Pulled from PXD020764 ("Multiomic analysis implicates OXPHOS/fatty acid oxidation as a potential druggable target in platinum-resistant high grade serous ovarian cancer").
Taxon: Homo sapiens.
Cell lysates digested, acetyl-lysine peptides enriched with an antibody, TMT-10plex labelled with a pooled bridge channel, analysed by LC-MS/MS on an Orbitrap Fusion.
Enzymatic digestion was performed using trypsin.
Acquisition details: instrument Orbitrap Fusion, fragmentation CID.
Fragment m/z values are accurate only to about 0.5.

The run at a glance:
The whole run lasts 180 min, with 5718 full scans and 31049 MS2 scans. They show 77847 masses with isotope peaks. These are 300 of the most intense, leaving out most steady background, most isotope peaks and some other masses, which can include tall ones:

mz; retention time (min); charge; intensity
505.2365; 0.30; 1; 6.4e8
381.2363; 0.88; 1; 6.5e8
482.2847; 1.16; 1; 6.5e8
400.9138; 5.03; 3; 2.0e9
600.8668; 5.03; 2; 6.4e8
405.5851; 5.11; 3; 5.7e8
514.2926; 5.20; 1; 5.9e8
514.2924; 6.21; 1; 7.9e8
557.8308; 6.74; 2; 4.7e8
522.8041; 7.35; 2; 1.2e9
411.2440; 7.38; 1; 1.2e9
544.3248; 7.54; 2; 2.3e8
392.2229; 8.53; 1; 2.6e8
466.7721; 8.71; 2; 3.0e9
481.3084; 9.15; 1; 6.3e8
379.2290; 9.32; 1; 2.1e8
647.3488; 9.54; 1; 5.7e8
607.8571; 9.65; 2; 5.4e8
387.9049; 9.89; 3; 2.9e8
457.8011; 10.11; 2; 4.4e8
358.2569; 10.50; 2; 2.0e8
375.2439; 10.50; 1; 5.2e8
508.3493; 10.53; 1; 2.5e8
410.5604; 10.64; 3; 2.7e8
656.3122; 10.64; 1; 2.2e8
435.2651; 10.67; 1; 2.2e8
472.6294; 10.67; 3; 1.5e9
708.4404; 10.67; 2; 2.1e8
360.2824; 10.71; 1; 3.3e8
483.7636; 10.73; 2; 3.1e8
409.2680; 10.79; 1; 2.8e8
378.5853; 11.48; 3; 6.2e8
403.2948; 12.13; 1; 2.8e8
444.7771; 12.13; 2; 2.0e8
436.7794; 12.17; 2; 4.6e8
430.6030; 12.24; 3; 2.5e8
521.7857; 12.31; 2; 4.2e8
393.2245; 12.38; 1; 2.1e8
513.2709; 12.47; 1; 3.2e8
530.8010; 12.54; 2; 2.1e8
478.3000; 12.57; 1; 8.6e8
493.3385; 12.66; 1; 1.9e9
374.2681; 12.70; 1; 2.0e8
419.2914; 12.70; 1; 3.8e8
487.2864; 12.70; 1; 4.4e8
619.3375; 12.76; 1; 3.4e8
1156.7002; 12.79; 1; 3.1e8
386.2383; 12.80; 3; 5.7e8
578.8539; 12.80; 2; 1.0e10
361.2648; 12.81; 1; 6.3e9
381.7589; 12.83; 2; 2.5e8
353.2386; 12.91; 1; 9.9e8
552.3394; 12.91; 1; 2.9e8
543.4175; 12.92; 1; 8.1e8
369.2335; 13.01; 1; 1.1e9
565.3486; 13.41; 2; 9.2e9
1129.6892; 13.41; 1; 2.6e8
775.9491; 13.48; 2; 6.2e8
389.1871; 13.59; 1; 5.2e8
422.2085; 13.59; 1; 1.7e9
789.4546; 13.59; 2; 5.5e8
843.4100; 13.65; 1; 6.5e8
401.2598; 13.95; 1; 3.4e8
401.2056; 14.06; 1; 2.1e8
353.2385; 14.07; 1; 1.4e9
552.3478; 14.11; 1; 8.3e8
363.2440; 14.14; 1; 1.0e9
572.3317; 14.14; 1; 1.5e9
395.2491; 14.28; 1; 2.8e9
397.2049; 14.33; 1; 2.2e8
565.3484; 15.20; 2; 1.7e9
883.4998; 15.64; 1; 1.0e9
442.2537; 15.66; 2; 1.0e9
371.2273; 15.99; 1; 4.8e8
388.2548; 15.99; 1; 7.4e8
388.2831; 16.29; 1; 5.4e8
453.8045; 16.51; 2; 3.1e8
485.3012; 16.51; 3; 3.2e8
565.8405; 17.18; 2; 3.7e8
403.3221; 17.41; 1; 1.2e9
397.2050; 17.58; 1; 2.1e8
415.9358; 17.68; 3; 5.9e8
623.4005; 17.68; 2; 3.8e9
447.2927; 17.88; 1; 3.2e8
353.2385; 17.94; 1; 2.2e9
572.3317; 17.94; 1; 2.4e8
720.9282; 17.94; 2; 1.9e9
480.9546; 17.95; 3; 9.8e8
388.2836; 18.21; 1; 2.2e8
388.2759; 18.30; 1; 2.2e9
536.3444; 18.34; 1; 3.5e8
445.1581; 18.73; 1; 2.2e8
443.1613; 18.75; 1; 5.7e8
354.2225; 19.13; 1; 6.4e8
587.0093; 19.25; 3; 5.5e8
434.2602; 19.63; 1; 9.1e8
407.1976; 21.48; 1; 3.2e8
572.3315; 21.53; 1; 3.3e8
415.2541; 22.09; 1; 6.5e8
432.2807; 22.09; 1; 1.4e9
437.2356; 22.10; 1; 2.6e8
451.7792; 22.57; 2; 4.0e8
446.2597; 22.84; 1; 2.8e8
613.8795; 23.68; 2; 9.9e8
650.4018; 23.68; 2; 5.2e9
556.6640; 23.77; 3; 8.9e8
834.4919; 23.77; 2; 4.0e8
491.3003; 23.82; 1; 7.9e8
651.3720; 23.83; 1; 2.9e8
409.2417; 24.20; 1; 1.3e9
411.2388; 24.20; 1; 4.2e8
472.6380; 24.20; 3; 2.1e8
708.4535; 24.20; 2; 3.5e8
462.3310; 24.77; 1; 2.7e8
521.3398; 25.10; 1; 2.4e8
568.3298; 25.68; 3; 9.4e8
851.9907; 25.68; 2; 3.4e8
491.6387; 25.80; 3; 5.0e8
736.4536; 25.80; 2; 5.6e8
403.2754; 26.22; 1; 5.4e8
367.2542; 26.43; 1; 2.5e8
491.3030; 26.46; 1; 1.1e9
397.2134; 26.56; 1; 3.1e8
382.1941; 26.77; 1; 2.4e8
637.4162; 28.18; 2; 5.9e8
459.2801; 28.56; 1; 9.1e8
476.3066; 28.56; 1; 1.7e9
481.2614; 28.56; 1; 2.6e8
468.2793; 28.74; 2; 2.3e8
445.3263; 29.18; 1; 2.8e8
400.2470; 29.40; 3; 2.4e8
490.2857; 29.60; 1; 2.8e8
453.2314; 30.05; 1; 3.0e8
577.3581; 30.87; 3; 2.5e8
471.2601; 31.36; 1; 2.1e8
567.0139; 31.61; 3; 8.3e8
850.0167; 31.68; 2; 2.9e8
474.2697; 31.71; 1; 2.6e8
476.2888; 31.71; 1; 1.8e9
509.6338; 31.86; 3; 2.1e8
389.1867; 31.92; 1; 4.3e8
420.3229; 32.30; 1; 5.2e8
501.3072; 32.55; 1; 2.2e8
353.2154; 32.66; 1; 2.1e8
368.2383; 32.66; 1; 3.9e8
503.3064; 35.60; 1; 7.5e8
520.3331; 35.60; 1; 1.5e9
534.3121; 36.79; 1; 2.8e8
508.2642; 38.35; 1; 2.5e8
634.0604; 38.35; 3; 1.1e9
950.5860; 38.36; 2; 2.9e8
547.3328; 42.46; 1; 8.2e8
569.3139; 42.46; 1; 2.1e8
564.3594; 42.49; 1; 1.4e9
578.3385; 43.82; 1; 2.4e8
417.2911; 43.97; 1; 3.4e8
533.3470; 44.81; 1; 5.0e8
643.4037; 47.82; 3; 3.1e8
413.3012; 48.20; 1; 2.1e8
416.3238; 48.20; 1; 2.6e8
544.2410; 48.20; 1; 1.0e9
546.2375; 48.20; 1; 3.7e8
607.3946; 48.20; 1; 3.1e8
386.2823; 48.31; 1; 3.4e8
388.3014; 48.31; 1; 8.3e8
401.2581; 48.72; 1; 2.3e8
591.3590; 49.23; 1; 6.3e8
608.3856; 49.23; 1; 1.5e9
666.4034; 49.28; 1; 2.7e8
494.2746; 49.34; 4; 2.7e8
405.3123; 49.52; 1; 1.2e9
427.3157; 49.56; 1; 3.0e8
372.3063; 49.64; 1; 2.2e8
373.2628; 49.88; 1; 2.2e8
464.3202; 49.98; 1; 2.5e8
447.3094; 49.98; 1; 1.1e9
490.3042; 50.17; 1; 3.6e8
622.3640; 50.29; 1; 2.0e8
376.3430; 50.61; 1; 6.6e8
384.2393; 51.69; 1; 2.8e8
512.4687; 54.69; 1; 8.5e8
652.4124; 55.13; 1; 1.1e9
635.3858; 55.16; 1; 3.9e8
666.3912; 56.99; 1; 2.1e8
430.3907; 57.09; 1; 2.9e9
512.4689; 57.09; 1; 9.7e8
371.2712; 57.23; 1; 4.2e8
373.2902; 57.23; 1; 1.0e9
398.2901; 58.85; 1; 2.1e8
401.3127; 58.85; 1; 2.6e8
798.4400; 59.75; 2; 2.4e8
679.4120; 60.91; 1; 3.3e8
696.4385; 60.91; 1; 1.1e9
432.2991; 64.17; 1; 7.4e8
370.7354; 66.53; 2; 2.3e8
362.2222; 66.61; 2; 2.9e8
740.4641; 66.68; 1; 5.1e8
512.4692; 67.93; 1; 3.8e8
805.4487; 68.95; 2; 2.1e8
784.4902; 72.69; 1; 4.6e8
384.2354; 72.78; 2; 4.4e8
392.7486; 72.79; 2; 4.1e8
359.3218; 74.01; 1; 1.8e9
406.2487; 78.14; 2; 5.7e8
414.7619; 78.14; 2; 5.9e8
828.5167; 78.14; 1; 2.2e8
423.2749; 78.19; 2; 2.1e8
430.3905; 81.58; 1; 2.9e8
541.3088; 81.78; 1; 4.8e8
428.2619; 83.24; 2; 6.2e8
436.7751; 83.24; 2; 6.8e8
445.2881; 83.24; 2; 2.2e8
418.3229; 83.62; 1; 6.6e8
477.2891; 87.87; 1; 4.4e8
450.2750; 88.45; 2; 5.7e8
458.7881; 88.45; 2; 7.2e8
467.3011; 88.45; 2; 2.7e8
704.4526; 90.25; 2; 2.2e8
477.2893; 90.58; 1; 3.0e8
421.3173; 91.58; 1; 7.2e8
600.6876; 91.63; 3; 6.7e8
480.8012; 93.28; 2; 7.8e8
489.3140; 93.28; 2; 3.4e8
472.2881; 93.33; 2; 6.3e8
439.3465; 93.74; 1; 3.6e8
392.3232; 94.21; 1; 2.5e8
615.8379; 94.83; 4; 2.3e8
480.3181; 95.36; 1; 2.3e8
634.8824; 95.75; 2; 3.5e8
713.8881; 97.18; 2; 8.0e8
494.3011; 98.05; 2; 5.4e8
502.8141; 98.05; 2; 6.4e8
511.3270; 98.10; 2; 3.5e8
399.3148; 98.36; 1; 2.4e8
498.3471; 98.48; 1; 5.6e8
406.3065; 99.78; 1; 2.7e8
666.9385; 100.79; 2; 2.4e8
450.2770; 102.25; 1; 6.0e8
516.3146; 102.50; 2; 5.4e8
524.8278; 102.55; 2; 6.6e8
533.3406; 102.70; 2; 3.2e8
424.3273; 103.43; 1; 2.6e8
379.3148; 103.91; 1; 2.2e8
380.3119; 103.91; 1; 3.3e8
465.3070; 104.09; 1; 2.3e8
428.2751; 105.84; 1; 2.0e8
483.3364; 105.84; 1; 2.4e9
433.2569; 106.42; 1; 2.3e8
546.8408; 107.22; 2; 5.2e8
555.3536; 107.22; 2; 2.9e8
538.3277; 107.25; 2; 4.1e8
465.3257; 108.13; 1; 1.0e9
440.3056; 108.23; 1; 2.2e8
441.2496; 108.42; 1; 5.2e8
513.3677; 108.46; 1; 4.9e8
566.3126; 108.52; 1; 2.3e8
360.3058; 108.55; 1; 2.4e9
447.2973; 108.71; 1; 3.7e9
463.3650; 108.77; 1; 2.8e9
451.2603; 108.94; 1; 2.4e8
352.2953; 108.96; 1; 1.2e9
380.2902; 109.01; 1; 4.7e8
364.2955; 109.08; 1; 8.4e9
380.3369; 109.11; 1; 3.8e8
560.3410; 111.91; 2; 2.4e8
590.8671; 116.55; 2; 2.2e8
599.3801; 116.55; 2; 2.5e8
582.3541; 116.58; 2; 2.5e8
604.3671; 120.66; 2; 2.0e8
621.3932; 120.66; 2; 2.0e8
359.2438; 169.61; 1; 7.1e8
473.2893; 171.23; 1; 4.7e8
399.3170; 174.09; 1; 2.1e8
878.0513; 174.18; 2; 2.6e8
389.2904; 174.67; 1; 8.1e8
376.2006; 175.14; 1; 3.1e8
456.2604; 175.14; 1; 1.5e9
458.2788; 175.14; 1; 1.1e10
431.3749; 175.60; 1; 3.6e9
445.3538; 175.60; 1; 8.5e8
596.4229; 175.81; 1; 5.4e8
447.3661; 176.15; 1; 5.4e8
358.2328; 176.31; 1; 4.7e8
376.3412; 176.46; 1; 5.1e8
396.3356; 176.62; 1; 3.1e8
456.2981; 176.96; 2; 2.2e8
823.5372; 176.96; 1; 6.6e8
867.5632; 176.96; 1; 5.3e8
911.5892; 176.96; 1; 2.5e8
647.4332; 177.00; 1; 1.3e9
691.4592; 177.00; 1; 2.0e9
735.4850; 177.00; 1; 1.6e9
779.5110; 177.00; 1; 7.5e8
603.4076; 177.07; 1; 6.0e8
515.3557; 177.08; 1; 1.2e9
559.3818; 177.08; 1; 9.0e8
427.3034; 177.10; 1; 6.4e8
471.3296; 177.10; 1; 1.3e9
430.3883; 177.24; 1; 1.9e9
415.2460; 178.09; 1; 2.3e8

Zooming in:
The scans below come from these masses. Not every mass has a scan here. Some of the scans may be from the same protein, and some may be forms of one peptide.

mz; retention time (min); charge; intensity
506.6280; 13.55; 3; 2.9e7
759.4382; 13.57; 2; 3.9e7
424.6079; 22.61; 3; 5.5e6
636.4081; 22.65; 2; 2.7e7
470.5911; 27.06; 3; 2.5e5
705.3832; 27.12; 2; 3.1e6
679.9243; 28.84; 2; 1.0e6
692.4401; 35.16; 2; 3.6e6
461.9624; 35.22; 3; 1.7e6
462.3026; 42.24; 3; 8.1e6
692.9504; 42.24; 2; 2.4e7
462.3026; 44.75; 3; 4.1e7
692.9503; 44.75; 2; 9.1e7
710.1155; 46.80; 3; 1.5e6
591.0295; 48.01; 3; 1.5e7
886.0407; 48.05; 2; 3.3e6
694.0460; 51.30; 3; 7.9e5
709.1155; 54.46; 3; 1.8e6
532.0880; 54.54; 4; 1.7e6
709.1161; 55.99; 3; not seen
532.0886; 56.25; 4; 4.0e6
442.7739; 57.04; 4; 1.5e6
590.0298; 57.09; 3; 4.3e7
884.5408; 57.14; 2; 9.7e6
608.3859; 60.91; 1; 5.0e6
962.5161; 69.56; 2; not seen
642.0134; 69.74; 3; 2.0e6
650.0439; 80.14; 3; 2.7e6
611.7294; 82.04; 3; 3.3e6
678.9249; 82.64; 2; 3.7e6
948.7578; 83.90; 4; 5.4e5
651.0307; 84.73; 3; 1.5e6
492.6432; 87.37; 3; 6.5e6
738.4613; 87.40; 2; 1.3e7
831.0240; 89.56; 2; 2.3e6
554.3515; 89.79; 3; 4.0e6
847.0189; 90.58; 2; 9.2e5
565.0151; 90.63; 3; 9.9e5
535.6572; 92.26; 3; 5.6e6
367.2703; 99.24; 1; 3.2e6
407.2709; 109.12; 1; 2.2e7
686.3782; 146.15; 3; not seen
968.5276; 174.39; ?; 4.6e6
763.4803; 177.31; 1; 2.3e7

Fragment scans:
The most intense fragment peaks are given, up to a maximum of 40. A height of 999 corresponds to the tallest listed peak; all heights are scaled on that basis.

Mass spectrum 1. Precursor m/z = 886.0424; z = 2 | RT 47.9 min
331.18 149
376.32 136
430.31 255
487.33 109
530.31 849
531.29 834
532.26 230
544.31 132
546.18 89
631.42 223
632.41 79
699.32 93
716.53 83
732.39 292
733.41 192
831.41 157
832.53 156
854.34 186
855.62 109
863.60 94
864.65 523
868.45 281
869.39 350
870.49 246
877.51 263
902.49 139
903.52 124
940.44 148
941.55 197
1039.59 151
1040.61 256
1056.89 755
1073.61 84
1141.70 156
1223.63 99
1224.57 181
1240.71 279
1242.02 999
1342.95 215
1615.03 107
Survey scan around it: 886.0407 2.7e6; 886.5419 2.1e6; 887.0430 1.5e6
Peak annotations: 376.32 (y1 +K(+229.16)), 530.31 (y3 +PG), 631.42 (y4 +T), 732.39 (y5 +T), 831.41 (y6 +V), 902.49 (y7 +A), 1240.71 (y10 +PAK(+42.01)), 331.18 (b1 +(+229.16)-T), 430.31 (b2 +V), 699.32 (b5 +TPA), 869.39 (b6 +K(+42.01)), 940.44 (b7 +A), 1039.59 (b8 +V), 1223.63 (b10-H2O or y10-NH3), 632.41 (y4 iso1), 870.49 (b6 iso1)
Call: (+229.16)-TVTPAK(+42.01)AVTTPGK(+229.16) [99%]

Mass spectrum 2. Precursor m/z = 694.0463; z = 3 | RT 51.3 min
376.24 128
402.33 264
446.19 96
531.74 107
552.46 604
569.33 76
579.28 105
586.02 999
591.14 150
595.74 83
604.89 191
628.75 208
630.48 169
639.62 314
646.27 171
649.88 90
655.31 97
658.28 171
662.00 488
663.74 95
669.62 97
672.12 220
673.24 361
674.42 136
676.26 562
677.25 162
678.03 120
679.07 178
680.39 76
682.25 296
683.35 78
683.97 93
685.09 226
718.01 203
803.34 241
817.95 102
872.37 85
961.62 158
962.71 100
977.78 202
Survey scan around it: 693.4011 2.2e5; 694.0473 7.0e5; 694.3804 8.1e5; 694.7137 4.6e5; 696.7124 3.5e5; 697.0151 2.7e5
Peak annotations: 376.24 (y1 +K(+229.16)), 803.34 (y4 +PC(+57.02)K(+42.01)), 402.33 (y4++), 552.46 (b7++), 595.74 (b8++ +S), 639.62 (b9++ +S), 569.33 (b12+++ +PC(+57.02)K(+42.01)), 679.07 (b10-H2O++), 872.37 (b5-NH3 or y5-H2O)
Call: (+229.16)-RNFELVDSSPC(+57.02)K(+42.01)K(+229.16) [90%]

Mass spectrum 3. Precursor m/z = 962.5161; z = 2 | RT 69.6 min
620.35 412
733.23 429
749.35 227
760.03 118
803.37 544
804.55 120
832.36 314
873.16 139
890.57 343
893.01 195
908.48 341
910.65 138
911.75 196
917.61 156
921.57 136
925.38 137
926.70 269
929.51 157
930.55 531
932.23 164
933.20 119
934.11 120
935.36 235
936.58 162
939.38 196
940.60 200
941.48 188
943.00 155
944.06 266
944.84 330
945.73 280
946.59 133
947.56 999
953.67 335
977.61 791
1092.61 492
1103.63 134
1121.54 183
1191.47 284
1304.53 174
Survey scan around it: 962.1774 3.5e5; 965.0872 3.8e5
Peak annotations: 803.37 (y4), 890.57 (y5 +S), 977.61 (y6 +S), 1092.61 (y7 +D), 1191.47 (y8 +V), 1304.53 (y9 +L), 620.35 (b3 +(+229.16)-NFE), 733.23 (b4 +L), 832.36 (b5 +V), 947.56 (b6 +D), 1121.54 (b8 +SS), 929.51 (b6-H2O), 1103.63 (b8-H2O), 953.67 (prec-H2O++)
Call: (+229.16)-NFELVDSSPC(+57.02)K(+42.01)K(+229.16) [99%]

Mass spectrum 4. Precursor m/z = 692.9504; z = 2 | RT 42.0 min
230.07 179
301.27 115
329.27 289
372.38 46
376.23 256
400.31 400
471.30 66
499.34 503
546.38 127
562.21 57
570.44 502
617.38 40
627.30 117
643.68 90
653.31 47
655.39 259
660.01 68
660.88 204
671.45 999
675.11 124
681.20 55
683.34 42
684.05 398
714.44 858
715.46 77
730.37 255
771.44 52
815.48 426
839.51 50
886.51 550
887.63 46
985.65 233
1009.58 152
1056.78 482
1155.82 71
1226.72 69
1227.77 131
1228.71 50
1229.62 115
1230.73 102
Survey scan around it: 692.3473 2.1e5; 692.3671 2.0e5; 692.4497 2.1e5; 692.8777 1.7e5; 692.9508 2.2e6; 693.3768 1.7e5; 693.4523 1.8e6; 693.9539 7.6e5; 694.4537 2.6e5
Peak annotations: 376.23 (y1 +K(+229.16)), 546.38 (y2 +K(+42.01)), 617.38 (y3 +A), 714.44 (y4 +P), 815.48 (y5 +T), 886.51 (y6 +A), 985.65 (y7 +V), 1056.78 (y8 +A), 329.27 (b1 +(+229.16)-V), 400.31 (b2 +A), 499.34 (b3 +V), 570.44 (b4 +A), 671.45 (b5 +T), 839.51 (b7 +PA), 1009.58 (b8 +K(+42.01)), 653.31 (b5-H2O), 301.27 (a1), 372.38 (a2), 471.30 (a3), 684.05 (prec-H2O++), 715.46 (y4 iso1), 887.63 (y6 iso1)
Call: (+229.16)-VAVATPAK(+42.01)K(+229.16) [99%]

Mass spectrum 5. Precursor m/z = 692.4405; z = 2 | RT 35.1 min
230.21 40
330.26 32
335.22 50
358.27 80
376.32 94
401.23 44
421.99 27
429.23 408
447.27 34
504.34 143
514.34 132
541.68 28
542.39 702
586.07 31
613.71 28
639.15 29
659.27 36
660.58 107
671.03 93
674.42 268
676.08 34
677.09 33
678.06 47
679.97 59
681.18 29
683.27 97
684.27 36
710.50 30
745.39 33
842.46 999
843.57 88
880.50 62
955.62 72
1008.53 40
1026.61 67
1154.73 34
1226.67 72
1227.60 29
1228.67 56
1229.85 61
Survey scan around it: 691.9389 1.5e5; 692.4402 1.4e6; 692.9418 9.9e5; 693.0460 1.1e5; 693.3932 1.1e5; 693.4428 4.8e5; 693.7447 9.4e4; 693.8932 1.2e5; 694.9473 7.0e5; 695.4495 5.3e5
Peak annotations: 376.32 (y1 +K(+229.16)), 447.27 (y2 +A), 504.34 (y3 +G), 674.42 (y4 +K(+42.01)), 745.39 (y5 +A), 842.46 (y6 +P), 421.99 (y6++), 955.62 (y7 +I), 1026.61 (y8 +A), 429.23 (b3 +(+229.16)-GAA), 542.39 (b4 +I), 710.50 (b6 +PA), 880.50 (b7 +K(+42.01)), 1008.53 (b9 +GA), 330.26 (a2), 401.23 (a3), 514.34 (a4), 358.27 (b2 or y1-H2O), 683.27 (prec-H2O++), 843.57 (y6 iso1)
Call: (+229.16)-GAAIPAK(+42.01)GAK(+229.16) [99%]

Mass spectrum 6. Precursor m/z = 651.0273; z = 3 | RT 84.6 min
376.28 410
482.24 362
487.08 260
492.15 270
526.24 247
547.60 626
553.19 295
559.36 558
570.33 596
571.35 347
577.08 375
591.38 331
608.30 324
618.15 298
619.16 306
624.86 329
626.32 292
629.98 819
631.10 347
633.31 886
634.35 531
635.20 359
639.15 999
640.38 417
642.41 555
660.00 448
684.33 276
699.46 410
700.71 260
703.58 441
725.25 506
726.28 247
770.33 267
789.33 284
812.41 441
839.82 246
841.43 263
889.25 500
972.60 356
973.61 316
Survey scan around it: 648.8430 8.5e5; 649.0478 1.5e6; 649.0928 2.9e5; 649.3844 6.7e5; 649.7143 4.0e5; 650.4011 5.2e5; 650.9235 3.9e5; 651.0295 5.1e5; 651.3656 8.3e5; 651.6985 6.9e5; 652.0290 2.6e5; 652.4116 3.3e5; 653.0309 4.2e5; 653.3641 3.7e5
Peak annotations: 482.24 (y4), 553.19 (y5 +A), 684.33 (y6 +M), 812.41 (y7 +Q), 492.15 (y8++ +K(+42.01)), 591.38 (y10++ +AQ), 699.46 (b4), 770.33 (b5 +A), 841.43 (b6 +A), 570.33 (b8++ +QK(+42.01)), 839.82 (b13++), 889.25 (b14++ +V)
Call: (+229.16)-DLIQAAQK(+42.01)QMAHAVR [99%]

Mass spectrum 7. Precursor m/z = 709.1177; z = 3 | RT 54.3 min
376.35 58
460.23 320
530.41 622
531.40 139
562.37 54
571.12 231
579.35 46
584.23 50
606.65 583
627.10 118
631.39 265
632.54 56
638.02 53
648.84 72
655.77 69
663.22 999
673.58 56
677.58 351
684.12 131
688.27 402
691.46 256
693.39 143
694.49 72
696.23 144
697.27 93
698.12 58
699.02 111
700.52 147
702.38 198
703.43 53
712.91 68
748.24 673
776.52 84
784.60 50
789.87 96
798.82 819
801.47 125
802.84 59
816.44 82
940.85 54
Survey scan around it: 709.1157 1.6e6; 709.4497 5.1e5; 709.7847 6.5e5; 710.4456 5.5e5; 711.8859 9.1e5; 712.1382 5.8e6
Peak annotations: 376.35 (y1 +K(+229.16)), 530.41 (y3 +PG), 631.39 (y4 +T), 702.38 (y5 +A), 801.47 (y6 +V), 816.44 (b4), 571.12 (b7++ +PGK(+42.01)), 663.22 (b9++ +AL), 712.91 (b10++ +V), 748.24 (b11++ +A), 798.82 (b12++ +T), 606.65 (b8++ or y10++), 531.40 (y3 iso1), 632.54 (y4 iso1), 703.43 (y5 iso1)
Call: (+229.16)-K(+229.16)GATPGK(+42.01)ALVATPGK(+229.16) [99%]

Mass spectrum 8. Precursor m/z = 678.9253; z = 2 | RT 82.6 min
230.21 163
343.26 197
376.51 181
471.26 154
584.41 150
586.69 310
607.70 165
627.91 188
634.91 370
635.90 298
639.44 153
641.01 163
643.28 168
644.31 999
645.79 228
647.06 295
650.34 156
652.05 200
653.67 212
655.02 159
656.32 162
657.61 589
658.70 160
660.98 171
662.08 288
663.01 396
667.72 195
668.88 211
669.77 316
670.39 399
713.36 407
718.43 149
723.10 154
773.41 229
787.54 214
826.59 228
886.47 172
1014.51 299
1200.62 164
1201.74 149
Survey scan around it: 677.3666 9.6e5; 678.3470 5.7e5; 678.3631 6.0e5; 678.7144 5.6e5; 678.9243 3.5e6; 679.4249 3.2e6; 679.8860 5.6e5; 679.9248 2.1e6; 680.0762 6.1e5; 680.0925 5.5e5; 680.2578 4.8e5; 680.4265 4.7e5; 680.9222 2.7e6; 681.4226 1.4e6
Peak annotations: 644.31 (y5), 773.41 (y6 +E), 886.47 (y7 +L), 1014.51 (y8 +Q), 343.26 (b1 +(+229.16)-L), 471.26 (b2 +Q), 584.41 (b3 +L), 713.36 (b4 +E), 826.59 (b5 +L), 669.77 (prec-H2O++)
Call: (+229.16)-LQLELSK(+42.01)VR [99%]

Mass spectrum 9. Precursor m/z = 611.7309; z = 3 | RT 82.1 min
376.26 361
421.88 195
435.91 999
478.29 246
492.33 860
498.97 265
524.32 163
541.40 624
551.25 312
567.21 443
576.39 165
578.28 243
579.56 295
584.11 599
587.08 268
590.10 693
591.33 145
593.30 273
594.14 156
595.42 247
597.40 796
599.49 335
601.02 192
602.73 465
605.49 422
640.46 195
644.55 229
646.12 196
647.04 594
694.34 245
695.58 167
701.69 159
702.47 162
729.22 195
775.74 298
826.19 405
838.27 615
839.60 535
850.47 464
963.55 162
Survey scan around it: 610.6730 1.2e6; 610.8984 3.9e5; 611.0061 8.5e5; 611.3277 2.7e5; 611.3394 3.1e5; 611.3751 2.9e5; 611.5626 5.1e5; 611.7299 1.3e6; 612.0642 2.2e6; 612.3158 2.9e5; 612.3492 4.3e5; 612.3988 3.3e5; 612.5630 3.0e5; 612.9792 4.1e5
Peak annotations: 541.40 (y4), 640.46 (y5 +V), 850.47 (y7 +PL), 963.55 (y8 +L), 595.42 (y10++ +PE), 644.55 (b2 +(+229.16)-K(+229.16)G), 435.91 (b4++ +PE), 492.33 (b5++ +L), 597.40 (b7++ +PL), 647.04 (b8++ +V), 524.32 (y4-NH3)
Call: (+229.16)-K(+229.16)GPELPLVPVK(+42.01)R [98%]

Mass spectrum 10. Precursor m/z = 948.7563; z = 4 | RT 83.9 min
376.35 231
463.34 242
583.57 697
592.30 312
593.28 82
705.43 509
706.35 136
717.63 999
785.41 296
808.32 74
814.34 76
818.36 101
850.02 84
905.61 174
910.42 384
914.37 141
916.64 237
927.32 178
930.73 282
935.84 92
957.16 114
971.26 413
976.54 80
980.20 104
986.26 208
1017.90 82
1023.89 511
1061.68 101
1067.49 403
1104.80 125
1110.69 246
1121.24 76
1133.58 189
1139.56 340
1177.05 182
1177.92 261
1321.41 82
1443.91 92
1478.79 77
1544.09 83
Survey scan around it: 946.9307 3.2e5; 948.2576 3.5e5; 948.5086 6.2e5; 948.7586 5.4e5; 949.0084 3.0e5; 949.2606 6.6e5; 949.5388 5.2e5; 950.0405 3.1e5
Peak annotations: 376.35 (y1 +K(+229.16)), 463.34 (y2 +S), 592.30 (y3 +E), 705.43 (y4 +L), 905.61 (y6 +SI), 976.54 (y7 +A), 808.32 (b5), 583.57 (b6++ +K(+229.16)), 717.63 (b9++ +PGN), 814.34 (b11++ +PP), 850.02 (b12++ +A), 914.37 (b13++ +E), 971.26 (b14++ +I), 1177.05 (b18++), 1321.41 (b21++ +SSN), 1443.91 (b24++ +SSA), 1544.09 (b26++ +SI), 1133.58 (y9-NH3), 593.28 (y3 iso1), 706.35 (y4 iso1)
Call: (+229.16)-TGQEYK(+229.16)PGNPPAEIGQNISSNSSASILESK(+229.16) as its M+1 isotope [55%]; else (+229.16)-TGQEYK(+229.16)PGNPPAEIGQN(+0.98)ISSNSSASILESK(+229.16) [10%]; else (+229.16)-TGQEYK(+229.16)PGNPPAEIGQNISSN(+0.98)SSASILESK(+229.16) [10%]; else (+229.16)-TGQEYK(+229.16)PGNPPAEIGQ(+0.98)NISSNSSASILESK(+229.16) [10%]

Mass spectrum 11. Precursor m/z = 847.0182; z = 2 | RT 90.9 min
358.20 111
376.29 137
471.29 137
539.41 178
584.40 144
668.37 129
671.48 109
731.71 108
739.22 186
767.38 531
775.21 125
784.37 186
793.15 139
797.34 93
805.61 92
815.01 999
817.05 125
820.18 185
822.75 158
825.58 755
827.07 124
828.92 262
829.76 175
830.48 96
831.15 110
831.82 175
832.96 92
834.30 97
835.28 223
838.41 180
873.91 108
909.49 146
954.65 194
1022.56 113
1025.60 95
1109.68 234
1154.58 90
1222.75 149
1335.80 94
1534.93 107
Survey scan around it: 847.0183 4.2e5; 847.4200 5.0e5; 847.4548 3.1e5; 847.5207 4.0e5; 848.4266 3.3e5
Peak annotations: 376.29 (y1 +K(+229.16)), 539.41 (y2 +Y), 668.37 (y3 +E), 909.49 (y5 +K(+42.01)A), 1022.56 (y6 +L), 1109.68 (y7 +S), 1222.75 (y8 +L), 1335.80 (y9 +L), 358.20 (b1 +(+229.16)-Q), 471.29 (b2 +L), 584.40 (b3 +L), 671.48 (b4 +S), 784.37 (b5 +L), 954.65 (b6 +K(+42.01)), 1025.60 (b7 +A), 1154.58 (b8 +E)
Call: (+229.16)-QLLSLK(+42.01)AEYK(+229.16) [99%]

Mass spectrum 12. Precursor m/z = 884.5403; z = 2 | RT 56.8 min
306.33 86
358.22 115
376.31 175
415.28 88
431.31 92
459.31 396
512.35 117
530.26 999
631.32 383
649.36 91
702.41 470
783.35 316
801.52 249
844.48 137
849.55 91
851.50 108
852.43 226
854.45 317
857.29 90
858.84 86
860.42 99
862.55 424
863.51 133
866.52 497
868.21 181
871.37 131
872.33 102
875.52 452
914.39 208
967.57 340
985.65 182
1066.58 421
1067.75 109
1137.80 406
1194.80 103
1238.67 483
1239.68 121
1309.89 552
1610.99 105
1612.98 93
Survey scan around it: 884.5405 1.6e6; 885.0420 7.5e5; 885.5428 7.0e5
Against scan 7, this peptide measures about 357.27 Da lighter. Recurring here: that scan's y1, y3, y4, y5 and y6. Shifted by that mass: scan 7's b4 to 459.31 (b3 here).
Peak annotations: 376.31 (y1 +K(+229.16)), 530.26 (y3 +PG), 631.32 (y4 +T), 702.41 (y5 +A), 801.52 (y6 +V), 914.39 (y7 +L), 985.65 (y8 +A), 1309.89 (y11 +PGK(+42.01)), 358.22 (b2 +(+229.16)-GA), 459.31 (b3 +T), 783.35 (b6 +PGK(+42.01)), 854.45 (b7 +A), 967.57 (b8 +L), 1066.58 (b9 +V), 1137.80 (b10 +A), 1238.67 (b11 +T), 415.28 (y2-H2O), 512.35 (y3-H2O), 1194.80 (y10-H2O), 431.31 (a3), 875.52 (prec-H2O++), 1067.75 (b9 iso1), 1239.68 (b11 iso1)
Call: (+229.16)-GATPGK(+42.01)ALVATPGK(+229.16) [99%]

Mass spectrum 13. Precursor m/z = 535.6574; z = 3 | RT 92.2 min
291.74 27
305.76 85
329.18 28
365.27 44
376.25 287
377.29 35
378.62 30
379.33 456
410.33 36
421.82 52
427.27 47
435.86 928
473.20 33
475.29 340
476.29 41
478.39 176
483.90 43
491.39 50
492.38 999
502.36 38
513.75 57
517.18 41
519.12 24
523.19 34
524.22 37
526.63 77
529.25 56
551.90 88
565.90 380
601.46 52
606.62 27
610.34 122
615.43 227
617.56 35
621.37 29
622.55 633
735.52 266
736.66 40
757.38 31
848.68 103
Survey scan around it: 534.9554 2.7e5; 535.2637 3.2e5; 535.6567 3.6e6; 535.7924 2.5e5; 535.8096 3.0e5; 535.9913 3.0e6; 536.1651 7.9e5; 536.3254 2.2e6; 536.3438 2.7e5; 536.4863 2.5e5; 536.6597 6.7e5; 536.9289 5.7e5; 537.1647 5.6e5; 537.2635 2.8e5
Peak annotations: 376.25 (y1 +K(+229.16)), 475.29 (y2 +V), 622.55 (y3 +F), 735.52 (y4 +I), 848.68 (y5 +L), 473.20 (b2 +(+229.16)-EN), 610.34 (b3 +H), 305.76 (b3++), 757.38 (b4 +F), 379.33 (b4++), 435.86 (b5++ +L), 492.38 (b6++ +I), 565.90 (b7++ +F), 615.43 (b8++ +V), 377.29 (y1 iso1), 476.29 (y2 iso1), 736.66 (y4 iso1)
Call: (+229.16)-ENHFLIFVK(+229.16) [99%]

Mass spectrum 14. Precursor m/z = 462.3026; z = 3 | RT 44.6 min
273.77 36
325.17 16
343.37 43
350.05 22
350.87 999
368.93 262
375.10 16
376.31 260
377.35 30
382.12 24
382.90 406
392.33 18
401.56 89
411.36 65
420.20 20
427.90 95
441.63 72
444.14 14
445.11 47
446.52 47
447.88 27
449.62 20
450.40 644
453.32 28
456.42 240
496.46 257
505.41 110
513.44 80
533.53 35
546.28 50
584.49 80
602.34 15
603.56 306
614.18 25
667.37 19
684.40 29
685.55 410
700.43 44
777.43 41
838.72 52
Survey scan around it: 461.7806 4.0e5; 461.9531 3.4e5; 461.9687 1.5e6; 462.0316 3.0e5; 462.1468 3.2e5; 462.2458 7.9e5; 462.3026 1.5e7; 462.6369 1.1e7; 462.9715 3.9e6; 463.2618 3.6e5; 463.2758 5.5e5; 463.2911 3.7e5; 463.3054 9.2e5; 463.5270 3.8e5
Peak annotations: 376.31 (y1 +K(+229.16)), 273.77 (y2++ +K(+42.01)), 603.56 (y3 +G), 700.43 (y4 +P), 350.87 (y4++), 401.56 (y5++ +T), 513.44 (b3 +(+229.16)-ALV), 584.49 (b4 +A), 685.55 (b5 +T), 343.37 (b5++), 505.41 (b8++ +PGK(+42.01)), 427.90 (y6-H2O++), 382.90 (b6-H2O++), 411.36 (b7-H2O++), 496.46 (b8-H2O++), 456.42 (prec-H2O+++), 377.35 (y1 iso1)
Call: (+229.16)-ALVATPGK(+42.01)K(+229.16) [99%]

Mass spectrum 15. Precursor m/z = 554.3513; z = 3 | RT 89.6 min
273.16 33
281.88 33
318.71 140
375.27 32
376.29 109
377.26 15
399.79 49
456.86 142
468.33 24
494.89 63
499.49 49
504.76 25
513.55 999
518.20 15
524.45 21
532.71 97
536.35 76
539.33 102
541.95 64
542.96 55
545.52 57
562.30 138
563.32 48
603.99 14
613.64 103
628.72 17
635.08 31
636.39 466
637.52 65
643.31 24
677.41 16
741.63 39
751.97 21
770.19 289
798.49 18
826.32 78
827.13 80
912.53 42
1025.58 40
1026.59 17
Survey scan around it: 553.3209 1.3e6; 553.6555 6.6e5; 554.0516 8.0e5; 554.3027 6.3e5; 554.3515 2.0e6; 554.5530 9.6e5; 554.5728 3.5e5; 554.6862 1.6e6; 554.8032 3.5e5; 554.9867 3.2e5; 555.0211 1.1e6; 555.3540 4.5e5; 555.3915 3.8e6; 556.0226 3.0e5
Peak annotations: 376.29 (y1 +K(+229.16)), 539.33 (y2 +Y), 636.39 (y3 +P), 318.71 (y3++), 375.27 (y4++ +L), 798.49 (b5), 399.79 (b5++), 912.53 (b6 +N), 456.86 (b6++), 1025.58 (b7 +L), 513.55 (b7++), 562.30 (b8++ +P), 643.31 (b9++ +Y), 377.26 (y1 iso1), 637.52 (y3 iso1), 1026.59 (b7 iso1)
Call: (+229.16)-TLLAK(+42.01)NLPYK(+229.16) [99%]

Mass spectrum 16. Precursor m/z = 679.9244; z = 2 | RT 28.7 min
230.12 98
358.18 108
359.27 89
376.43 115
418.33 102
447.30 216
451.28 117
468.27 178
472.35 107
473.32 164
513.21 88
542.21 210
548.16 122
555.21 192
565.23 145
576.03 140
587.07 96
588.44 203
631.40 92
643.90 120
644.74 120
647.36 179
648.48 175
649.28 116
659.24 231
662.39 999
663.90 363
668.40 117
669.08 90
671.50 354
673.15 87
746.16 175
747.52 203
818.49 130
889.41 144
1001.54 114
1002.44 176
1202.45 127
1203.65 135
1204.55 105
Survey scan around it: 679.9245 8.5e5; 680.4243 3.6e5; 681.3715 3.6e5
Peak annotations: 447.30 (y2 +AK(+229.16)), 576.03 (y3 +E), 746.16 (y4 +K(+42.01)), 1001.54 (y7 +LAA), 542.21 (b3 +(+229.16)-QLA), 358.18 (b1 or y1-H2O)
Call: (+229.16)-QLAAK(+42.01)EAK(+229.16) [99%]

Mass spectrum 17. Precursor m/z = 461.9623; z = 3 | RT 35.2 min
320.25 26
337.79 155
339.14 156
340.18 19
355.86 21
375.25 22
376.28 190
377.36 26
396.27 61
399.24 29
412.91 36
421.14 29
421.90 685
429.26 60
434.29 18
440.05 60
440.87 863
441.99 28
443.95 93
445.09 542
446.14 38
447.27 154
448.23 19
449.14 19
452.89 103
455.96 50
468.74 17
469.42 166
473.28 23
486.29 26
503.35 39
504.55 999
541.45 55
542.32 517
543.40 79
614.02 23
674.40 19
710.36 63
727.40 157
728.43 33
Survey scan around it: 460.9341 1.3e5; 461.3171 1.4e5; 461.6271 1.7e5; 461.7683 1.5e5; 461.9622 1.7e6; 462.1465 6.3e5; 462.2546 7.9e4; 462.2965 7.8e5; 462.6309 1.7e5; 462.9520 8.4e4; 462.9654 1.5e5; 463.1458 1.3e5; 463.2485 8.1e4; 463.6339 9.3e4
The same neutral mass as scan 5, in a different charge state and at about the same time. The peaks in common include that scan's b4, b6, y1, y2, y4 and y6++.
Peak annotations: 376.28 (y1 +K(+229.16)), 447.27 (y2 +A), 674.40 (y4 +K(+42.01)G), 337.79 (y4++), 421.90 (y6++ +PA), 542.32 (b4), 320.25 (b5++ +P), 710.36 (b6 +A), 440.87 (b7++ +K(+42.01)), 469.42 (b8++ +G), 486.29 (y3-H2O), 504.55 (b9++ or y3), 377.36 (y1 iso1), 448.23 (y2 iso1), 543.40 (b4 iso1)
Call: (+229.16)-GAAIPAK(+42.01)GAK(+229.16) [99%]

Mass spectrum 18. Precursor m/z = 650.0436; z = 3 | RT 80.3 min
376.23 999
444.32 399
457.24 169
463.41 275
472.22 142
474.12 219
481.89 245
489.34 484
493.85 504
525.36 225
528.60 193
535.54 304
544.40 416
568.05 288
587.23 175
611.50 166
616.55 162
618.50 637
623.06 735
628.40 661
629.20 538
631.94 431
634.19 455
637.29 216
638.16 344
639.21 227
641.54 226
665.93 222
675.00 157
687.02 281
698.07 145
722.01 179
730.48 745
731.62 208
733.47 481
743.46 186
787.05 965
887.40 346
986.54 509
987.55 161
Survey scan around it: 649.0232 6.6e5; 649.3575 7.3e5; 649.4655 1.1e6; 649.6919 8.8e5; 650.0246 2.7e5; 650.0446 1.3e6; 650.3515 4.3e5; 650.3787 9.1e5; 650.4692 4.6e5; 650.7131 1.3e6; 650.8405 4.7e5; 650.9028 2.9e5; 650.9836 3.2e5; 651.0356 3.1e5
Peak annotations: 376.23 (y1 +K(+229.16)), 489.34 (y2 +L), 618.50 (y3 +E), 733.47 (y4 +D), 481.89 (y6++ +TQ), 616.55 (y8++ +K(+42.01)V), 698.07 (y9++ +Y), 457.24 (b2 +(+229.16)-NL), 887.40 (b5 +PYK(+42.01)), 444.32 (b5++), 986.54 (b6 +V), 493.85 (b6++), 544.40 (b7++ +T), 665.93 (b9++ +QD), 730.48 (b10++ +E), 787.05 (b11++ +L), 987.55 (b6 iso1)
Call: (+229.16)-NLPYK(+42.01)VTQDELK(+229.16) [99%]

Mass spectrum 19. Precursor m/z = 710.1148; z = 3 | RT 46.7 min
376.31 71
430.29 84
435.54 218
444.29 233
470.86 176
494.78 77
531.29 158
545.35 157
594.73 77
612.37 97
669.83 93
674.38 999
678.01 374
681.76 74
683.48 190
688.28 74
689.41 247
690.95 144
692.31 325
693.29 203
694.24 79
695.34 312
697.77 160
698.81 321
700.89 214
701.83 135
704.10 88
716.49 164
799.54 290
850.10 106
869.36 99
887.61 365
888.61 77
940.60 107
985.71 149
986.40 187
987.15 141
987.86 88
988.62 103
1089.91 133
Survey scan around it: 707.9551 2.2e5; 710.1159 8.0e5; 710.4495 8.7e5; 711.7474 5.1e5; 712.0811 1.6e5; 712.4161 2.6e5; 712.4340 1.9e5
Relative to scan 1, the neutral mass is about 357.25 Da heavier. The peaks in common include that scan's b2, b6, b7 and y1. Moved by the same mass: scan 1's y3 to 887.61 (y4 here), y4 to 988.62 (y5 here), y5 to 1089.91 (y6 here).
Peak annotations: 376.31 (y1 +K(+229.16)), 887.61 (y4 +PGK(+229.16)), 444.29 (y4++), 988.62 (y5 +T), 494.78 (y5++), 1089.91 (y6 +T), 545.35 (y6++), 799.54 (y11++), 850.10 (y12++ +T), 430.29 (b2 +(+229.16)-TV), 531.29 (b3 +T), 869.36 (b6 +PAK(+42.01)), 435.54 (b6++), 940.60 (b7 +A), 470.86 (b7++), 669.83 (b11++), 698.81 (b12++ +G), 716.49 (y2-NH3), 612.37 (b10-H2O++), 689.41 (b12-H2O++), 704.10 (prec-H2O+++), 888.61 (y4 iso1)
Call: (+229.16)-TVTPAK(+42.01)AVTTPGK(+229.16)K(+229.16) [99%]

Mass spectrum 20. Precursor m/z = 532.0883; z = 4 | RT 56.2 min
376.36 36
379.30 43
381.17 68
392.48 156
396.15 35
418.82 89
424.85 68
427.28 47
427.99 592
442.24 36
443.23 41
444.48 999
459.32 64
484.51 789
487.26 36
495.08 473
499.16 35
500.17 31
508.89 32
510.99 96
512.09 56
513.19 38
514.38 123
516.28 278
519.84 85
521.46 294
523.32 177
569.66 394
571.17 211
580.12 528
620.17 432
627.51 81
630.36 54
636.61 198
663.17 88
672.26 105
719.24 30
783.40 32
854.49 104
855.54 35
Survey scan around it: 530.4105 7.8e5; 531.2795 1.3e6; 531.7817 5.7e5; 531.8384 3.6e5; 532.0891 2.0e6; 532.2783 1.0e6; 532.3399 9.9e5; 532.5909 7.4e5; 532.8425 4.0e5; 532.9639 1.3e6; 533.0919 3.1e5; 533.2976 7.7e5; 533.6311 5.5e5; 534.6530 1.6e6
Compared with scan 12, this peptide measures about 357.26 Da heavier. Recurring here: scan 12's b3, b6, b7 and y1.
Peak annotations: 376.36 (y1 +K(+229.16)), 444.48 (y4++ +PGK(+229.16)), 495.08 (y5++ +T), 580.12 (y7++ +VA), 636.61 (y8++ +L), 672.26 (y9++ +A), 459.32 (b3 +(+229.16)-GAT), 783.40 (b6 +PGK(+42.01)), 392.48 (b6++), 854.49 (b7 +A), 427.99 (b7++), 484.51 (b8++ +L), 569.66 (b10++ +VA), 620.17 (b11++ +T), 627.51 (y8-H2O++), 663.17 (y9-H2O++), 418.82 (b7-H2O++ or y8-H2O+++), 855.54 (b7 iso1)
Call: (+229.16)-GATPGK(+42.01)ALVATPGK(+229.16)K(+229.16) [99%]

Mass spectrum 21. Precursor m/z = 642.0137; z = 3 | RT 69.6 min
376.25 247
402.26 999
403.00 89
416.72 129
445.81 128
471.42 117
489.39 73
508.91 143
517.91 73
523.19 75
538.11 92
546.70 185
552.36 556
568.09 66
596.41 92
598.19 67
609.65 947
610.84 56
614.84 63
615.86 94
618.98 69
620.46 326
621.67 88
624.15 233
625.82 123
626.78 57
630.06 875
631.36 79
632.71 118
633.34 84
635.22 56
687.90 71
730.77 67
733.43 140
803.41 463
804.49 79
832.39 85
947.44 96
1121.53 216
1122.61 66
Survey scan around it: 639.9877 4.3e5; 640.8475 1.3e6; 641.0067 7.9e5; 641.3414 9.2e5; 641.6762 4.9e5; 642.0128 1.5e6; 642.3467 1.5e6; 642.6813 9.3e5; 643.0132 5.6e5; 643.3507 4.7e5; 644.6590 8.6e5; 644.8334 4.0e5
The same neutral mass as scan 3, at another charge and at about the same time. Recurring here: that scan's b3, b4, b5, b6, b8 and y4.
Peak annotations: 376.25 (y1 +K(+229.16)), 803.41 (y4 +PC(+57.02)K(+42.01)), 402.26 (y4++), 445.81 (y5++ +S), 489.39 (y6++ +S), 546.70 (y7++ +D), 596.41 (y8++ +V), 620.46 (b3 +(+229.16)-NFE), 733.43 (b4 +L), 832.39 (b5 +V), 416.72 (b5++), 947.44 (b6 +D), 517.91 (b7++ +S), 1121.53 (b8 +S), 609.65 (b9++ +P), 508.91 (b7-H2O++), 552.36 (b8-H2O++), 1122.61 (b8 iso1)
Call: (+229.16)-NFELVDSSPC(+57.02)K(+42.01)K(+229.16) [99%]

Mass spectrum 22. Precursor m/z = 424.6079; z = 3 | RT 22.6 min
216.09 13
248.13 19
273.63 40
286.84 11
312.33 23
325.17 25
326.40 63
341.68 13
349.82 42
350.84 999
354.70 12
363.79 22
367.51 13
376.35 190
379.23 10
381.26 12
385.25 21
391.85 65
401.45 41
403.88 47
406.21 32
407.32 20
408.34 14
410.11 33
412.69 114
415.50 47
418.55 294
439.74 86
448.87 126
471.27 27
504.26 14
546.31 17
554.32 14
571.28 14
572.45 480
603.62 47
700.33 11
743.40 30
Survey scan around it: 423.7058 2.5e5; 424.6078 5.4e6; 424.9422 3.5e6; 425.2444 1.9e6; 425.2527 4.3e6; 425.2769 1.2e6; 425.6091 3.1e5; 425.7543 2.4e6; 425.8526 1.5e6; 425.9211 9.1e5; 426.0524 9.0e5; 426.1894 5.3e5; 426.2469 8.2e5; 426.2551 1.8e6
Peak annotations: 376.35 (y1 +K(+229.16)), 603.62 (y3 +GK(+42.01)), 350.84 (y4++ +P), 401.45 (y5++ +T), 471.27 (b3 +(+229.16)-AAV), 572.45 (b4 +T), 363.79 (b6++ +PG), 448.87 (b7++ +K(+42.01)), 326.40 (b5-H2O++), 439.74 (b7-H2O++)
Call: (+229.16)-AAVTPGK(+42.01)K(+229.16) [98%]

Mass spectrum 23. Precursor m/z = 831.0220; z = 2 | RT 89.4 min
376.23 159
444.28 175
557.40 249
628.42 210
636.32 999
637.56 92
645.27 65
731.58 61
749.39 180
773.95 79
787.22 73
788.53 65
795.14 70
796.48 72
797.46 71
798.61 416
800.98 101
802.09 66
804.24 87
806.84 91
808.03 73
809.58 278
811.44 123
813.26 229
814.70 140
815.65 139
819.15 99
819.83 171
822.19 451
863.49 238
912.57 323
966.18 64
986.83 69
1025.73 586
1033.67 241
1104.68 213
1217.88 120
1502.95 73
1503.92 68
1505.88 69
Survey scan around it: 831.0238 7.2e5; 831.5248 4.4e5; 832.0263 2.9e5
The same neutral mass as scan 15, at another charge and at about the same time. Shared peaks include that scan's b5, b6, b7, y1 and y3.
Peak annotations: 376.23 (y1 +K(+229.16)), 636.32 (y3 +PY), 749.39 (y4 +L), 863.49 (y5 +N), 1033.67 (y6 +K(+42.01)), 1104.68 (y7 +A), 1217.88 (y8 +L), 444.28 (b2 +(+229.16)-TL), 557.40 (b3 +L), 628.42 (b4 +A), 798.61 (b5 +K(+42.01)), 912.57 (b6 +N), 1025.73 (b7 +L), 731.58 (y4-H2O), 822.19 (prec-H2O++)
Call: (+229.16)-TLLAK(+42.01)NLPYK(+229.16) [99%]

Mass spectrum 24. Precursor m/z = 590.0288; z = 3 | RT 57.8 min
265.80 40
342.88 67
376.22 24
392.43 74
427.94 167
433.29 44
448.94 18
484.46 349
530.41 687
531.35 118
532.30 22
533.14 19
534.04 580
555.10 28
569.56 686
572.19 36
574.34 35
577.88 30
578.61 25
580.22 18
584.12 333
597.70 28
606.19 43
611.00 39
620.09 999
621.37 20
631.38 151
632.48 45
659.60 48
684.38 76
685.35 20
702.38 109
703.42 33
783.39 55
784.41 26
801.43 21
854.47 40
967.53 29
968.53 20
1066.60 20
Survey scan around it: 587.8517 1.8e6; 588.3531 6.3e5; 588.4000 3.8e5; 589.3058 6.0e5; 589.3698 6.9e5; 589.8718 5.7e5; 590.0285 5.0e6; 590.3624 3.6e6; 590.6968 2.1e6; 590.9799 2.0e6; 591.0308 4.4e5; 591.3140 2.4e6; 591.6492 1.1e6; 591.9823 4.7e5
The same neutral mass as scan 12, in a different charge state. Recurring here: that scan's b7, b8, b9, y1, y3, y4, y5 and y6.
Peak annotations: 376.22 (y1 +K(+229.16)), 433.29 (y2 +G), 530.41 (y3 +P), 265.80 (y3++), 631.38 (y4 +T), 702.38 (y5 +A), 801.43 (y6 +V), 578.61 (y9++ +K(+42.01)AL), 854.47 (b7), 427.94 (b7++), 967.53 (b8 +L), 484.46 (b8++), 1066.60 (b9 +V), 534.04 (b9++), 569.56 (b10++ +A), 620.09 (b11++ +T), 684.38 (y5-H2O), 584.12 (prec-H2O+++), 531.35 (y3 iso1), 632.48 (y4 iso1), 703.42 (y5 iso1), 968.53 (b8 iso1)
Call: (+229.16)-GATPGK(+42.01)ALVATPGK(+229.16) [99%]

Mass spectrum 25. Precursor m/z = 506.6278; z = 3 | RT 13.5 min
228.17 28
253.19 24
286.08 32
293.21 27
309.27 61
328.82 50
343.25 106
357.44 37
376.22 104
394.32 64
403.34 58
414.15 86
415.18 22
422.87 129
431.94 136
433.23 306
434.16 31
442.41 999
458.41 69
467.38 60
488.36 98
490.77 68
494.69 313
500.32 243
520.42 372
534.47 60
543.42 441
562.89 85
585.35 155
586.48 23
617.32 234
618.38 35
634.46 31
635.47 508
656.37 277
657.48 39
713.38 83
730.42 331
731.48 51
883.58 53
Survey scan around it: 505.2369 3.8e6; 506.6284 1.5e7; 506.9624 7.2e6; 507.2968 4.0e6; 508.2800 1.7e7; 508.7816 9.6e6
Peak annotations: 376.22 (y1 +K(+229.16)), 433.23 (y2 +G), 520.42 (y3 +S), 635.47 (y4 +D), 403.34 (y5++ +K(+42.01)), 431.94 (y6++ +G), 467.38 (y7++ +A), 228.17 (b3 +(+42.01)-AGG), 585.35 (b4 +K(+229.16)), 293.21 (b4++), 656.37 (b5 +A), 328.82 (b5++), 713.38 (b6 +G), 357.44 (b6++), 883.58 (b7 +K(+42.01)), 442.41 (b7++), 543.42 (b9++ +DS), 617.32 (y4-H2O), 394.32 (y5-H2O++), 422.87 (y6-H2O++), 490.77 (b8-H2O++), 562.89 (b10-H2O++), 434.16 (y2 iso1), 586.48 (b4 iso1), 657.48 (b5 iso1)
Call: (+42.01)-AGGK(+229.16)AGK(+42.01)DSGK(+229.16) [99%]

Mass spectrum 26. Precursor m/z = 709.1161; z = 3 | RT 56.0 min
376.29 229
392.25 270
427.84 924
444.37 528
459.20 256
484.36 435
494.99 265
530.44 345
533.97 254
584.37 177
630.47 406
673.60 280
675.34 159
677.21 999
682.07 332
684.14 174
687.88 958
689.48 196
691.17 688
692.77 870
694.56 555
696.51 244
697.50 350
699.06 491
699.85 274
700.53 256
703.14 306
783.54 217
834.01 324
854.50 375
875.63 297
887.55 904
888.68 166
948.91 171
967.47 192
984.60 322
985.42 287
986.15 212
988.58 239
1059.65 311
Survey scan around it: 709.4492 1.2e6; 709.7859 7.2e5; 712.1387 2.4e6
Same neutral mass as scan 20, at another charge and at about the same time. Shared peaks include that scan's b6, b6++, b7, b7++, b8++, y1, y4++ and y5++.
Peak annotations: 376.29 (y1 +K(+229.16)), 887.55 (y4 +PGK(+229.16)), 444.37 (y4++), 988.58 (y5 +T), 494.99 (y5++), 1059.65 (y6 +A), 530.44 (y6++), 834.01 (y12++), 459.20 (b3 +(+229.16)-GAT), 783.54 (b6 +PGK(+42.01)), 392.25 (b6++), 854.50 (b7 +A), 427.84 (b7++), 967.47 (b8 +L), 484.36 (b8++), 533.97 (b9++ +V), 875.63 (b14++ or y13-H2O++), 703.14 (prec-H2O+++), 888.68 (y4 iso1)
Call: (+229.16)-GATPGK(+42.01)ALVATPGK(+229.16)K(+229.16) [99%]

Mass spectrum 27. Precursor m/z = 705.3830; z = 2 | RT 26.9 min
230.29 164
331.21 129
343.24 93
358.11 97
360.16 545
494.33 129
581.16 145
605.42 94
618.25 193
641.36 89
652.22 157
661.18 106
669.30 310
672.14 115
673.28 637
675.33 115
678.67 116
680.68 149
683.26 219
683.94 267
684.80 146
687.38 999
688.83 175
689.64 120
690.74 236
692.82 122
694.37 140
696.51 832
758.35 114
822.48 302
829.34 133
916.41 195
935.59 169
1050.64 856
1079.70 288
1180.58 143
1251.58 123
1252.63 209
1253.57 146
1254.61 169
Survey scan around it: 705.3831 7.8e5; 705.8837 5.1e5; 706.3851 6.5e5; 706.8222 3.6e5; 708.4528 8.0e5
Peak annotations: 360.16 (y3 +NAR), 758.35 (y6 +K(+42.01)LD), 829.34 (y7 +A), 916.41 (y8 +S), 1079.70 (y9 +Y), 331.21 (b1 +(+229.16)-T), 494.33 (b2 +Y), 581.16 (b3 +S), 652.22 (b4 +A), 822.48 (b5 +K(+42.01)), 935.59 (b6 +L), 1050.64 (b7 +D), 343.24 (y3-NH3), 696.51 (prec-H2O++)
Call: (+229.16)-TYSAK(+42.01)LDNAR [99%]

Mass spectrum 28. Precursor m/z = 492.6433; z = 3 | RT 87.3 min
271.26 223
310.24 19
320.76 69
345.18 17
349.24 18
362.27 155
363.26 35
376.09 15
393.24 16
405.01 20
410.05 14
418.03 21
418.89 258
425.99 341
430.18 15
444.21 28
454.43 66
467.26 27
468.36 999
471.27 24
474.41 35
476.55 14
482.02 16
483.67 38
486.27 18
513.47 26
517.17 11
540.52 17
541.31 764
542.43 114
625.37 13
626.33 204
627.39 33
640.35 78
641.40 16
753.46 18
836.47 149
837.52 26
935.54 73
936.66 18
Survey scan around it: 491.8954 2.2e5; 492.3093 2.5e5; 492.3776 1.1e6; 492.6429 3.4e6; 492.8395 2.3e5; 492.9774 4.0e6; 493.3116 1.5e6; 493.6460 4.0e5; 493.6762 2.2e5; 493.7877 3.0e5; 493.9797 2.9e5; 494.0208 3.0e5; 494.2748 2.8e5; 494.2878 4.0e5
Against scan 9, the neutral mass is about 357.26 Da lighter. Recurring here: scan 9's y4 and y5. Moved by the same mass, divided by the ion's charge: scan 9's b7++ to 418.89 (b6++ here), b8++ to 468.36 (b7++ here).
Peak annotations: 444.21 (y3 +VK(+42.01)R), 541.31 (y4 +P), 271.26 (y4++), 640.35 (y5 +V), 320.76 (y5++), 753.46 (y6 +L), 425.99 (y7++ +P), 626.33 (b4), 362.27 (b5++ +P), 836.47 (b6 +L), 418.89 (b6++), 935.54 (b7 +V), 468.36 (b7++), 542.43 (y4 iso1), 627.39 (b4 iso1), 641.40 (y5 iso1), 837.52 (b6 iso1), 936.66 (b7 iso1)
Call: (+229.16)-GPELPLVPVK(+42.01)R [99%]

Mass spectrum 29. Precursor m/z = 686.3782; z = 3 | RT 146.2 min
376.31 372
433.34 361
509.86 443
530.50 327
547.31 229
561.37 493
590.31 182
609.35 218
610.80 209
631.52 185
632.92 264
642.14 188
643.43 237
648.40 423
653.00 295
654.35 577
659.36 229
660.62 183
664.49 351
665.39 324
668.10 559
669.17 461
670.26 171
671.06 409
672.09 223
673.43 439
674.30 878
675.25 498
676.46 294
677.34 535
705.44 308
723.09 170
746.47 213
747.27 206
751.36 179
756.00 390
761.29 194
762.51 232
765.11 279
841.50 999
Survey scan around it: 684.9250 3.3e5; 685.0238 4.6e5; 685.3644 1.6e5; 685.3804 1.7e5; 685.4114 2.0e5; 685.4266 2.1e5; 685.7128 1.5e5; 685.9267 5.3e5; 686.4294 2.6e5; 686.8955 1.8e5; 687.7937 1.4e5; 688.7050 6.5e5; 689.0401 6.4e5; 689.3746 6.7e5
Peak annotations: 376.31 (y1 +K(+229.16)), 433.34 (y2 +G), 547.31 (y3 +N), 648.40 (y4 +T), 761.29 (y5 +I), 509.86 (b8++), 705.44 (b11++ +YDI), 756.00 (b12++ +T), 841.50 (b14++ +NG)
Call: (+229.16)-GAM(+15.99)GIMLVYDITNGK(+229.16) [65%]; else (+229.16)-GAMGIM(+15.99)LVYDITNGK(+229.16) [20%]

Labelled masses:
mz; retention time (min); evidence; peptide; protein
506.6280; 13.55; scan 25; (+42.01)-AGGK(+229.16)AGK(+42.01)DSGK(+229.16); H2AZ1 (or a close relative)
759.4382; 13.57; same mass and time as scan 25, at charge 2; (+42.01)-AGGK(+229.16)AGK(+42.01)DSGK(+229.16); H2AZ1 (or a close relative)
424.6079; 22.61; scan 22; (+229.16)-AAVTPGK(+42.01)K(+229.16); NCL
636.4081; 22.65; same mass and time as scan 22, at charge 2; (+229.16)-AAVTPGK(+42.01)K(+229.16); NCL
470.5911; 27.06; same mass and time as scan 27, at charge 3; (+229.16)-TYSAK(+42.01)LDNAR; LMNA
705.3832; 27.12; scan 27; (+229.16)-TYSAK(+42.01)LDNAR; LMNA
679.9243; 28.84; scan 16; (+229.16)-QLAAK(+42.01)EAK(+229.16); LMNA
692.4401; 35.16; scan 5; (+229.16)-GAAIPAK(+42.01)GAK(+229.16); NCL
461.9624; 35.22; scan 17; (+229.16)-GAAIPAK(+42.01)GAK(+229.16); NCL
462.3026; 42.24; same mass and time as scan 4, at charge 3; (+229.16)-VAVATPAK(+42.01)K(+229.16); NCL
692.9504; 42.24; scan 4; (+229.16)-VAVATPAK(+42.01)K(+229.16); NCL
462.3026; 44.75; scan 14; (+229.16)-ALVATPGK(+42.01)K(+229.16); NCL
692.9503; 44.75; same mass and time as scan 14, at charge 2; (+229.16)-ALVATPGK(+42.01)K(+229.16); NCL
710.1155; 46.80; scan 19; (+229.16)-TVTPAK(+42.01)AVTTPGK(+229.16)K(+229.16); NCL
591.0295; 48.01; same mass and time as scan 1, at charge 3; (+229.16)-TVTPAK(+42.01)AVTTPGK(+229.16); NCL
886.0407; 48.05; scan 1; (+229.16)-TVTPAK(+42.01)AVTTPGK(+229.16); NCL
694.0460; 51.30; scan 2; (+229.16)-RNFELVDSSPC(+57.02)K(+42.01)K(+229.16); MASTL
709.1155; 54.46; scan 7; (+229.16)-K(+229.16)GATPGK(+42.01)ALVATPGK(+229.16); NCL
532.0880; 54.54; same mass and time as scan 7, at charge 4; (+229.16)-K(+229.16)GATPGK(+42.01)ALVATPGK(+229.16); NCL
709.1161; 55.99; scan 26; (+229.16)-GATPGK(+42.01)ALVATPGK(+229.16)K(+229.16); NCL
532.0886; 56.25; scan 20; (+229.16)-GATPGK(+42.01)ALVATPGK(+229.16)K(+229.16); NCL
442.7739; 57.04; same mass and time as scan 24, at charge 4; (+229.16)-GATPGK(+42.01)ALVATPGK(+229.16); NCL
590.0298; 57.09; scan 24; (+229.16)-GATPGK(+42.01)ALVATPGK(+229.16); NCL
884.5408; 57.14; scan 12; (+229.16)-GATPGK(+42.01)ALVATPGK(+229.16); NCL
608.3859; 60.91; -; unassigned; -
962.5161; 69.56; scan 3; (+229.16)-NFELVDSSPC(+57.02)K(+42.01)K(+229.16); MASTL
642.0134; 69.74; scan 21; (+229.16)-NFELVDSSPC(+57.02)K(+42.01)K(+229.16); MASTL
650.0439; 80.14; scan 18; (+229.16)-NLPYK(+42.01)VTQDELK(+229.16); NCL
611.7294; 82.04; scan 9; (+229.16)-K(+229.16)GPELPLVPVK(+42.01)R; SNRNP40
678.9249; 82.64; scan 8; (+229.16)-LQLELSK(+42.01)VR; LMNA
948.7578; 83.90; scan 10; (+229.16)-TGQEYK(+229.16)PGNPPAEIGQNISSNSSASILESK(+229.16) as its M+1 isotope (modification uncertain); EPRS1
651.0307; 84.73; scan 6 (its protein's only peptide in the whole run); (+229.16)-DLIQAAQK(+42.01)QMAHAVR; ASXL2 (rests on one peptide)
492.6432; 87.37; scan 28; (+229.16)-GPELPLVPVK(+42.01)R; SNRNP40
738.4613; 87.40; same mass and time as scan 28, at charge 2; (+229.16)-GPELPLVPVK(+42.01)R; SNRNP40
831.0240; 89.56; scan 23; (+229.16)-TLLAK(+42.01)NLPYK(+229.16); NCL
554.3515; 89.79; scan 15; (+229.16)-TLLAK(+42.01)NLPYK(+229.16); NCL
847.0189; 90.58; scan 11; (+229.16)-QLLSLK(+42.01)AEYK(+229.16); EPRS1
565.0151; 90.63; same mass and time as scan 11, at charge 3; (+229.16)-QLLSLK(+42.01)AEYK(+229.16); EPRS1
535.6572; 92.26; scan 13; (+229.16)-ENHFLIFVK(+229.16); SLFN5
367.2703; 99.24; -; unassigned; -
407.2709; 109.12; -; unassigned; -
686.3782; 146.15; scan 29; (+229.16)-GAM(+15.99)GIMLVYDITNGK(+229.16) (site uncertain); RAB10
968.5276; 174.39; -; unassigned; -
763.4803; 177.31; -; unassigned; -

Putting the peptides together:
- Scans 1, 4, 5, 7, 12, 14, 15, 17, 18, 19, 20, 22, 23, 24 and 26: 11 peptides of Nucleolin (NCL, P19338). These scans cover residues 72-88, 97-135 and 394-410 of its 710 residues.
- Scans 2, 3 and 21: 2 peptides of Serine/threonine-protein kinase greatwall (MASTL, Q96GX5). These scans cover residues 445-457 of its 879 residues.
- Scans 8, 16 and 27: 3 peptides of Prelamin-A/C (LMNA, P02545). These scans cover residues 102-110, 266-275 and 312-319 of its 664 residues.
- Scans 9 and 28: 2 peptides of U5 small nuclear ribonucleoprotein 40 kDa protein (SNRNP40, Q96DI7). These scans cover residues 8-19 of its 357 residues.
- Scans 10 and 11: 2 peptides of Bifunctional glutamate/proline--tRNA ligase (EPRS1, P07814). These scans cover residues 783-792 and 795-824 of its 1512 residues.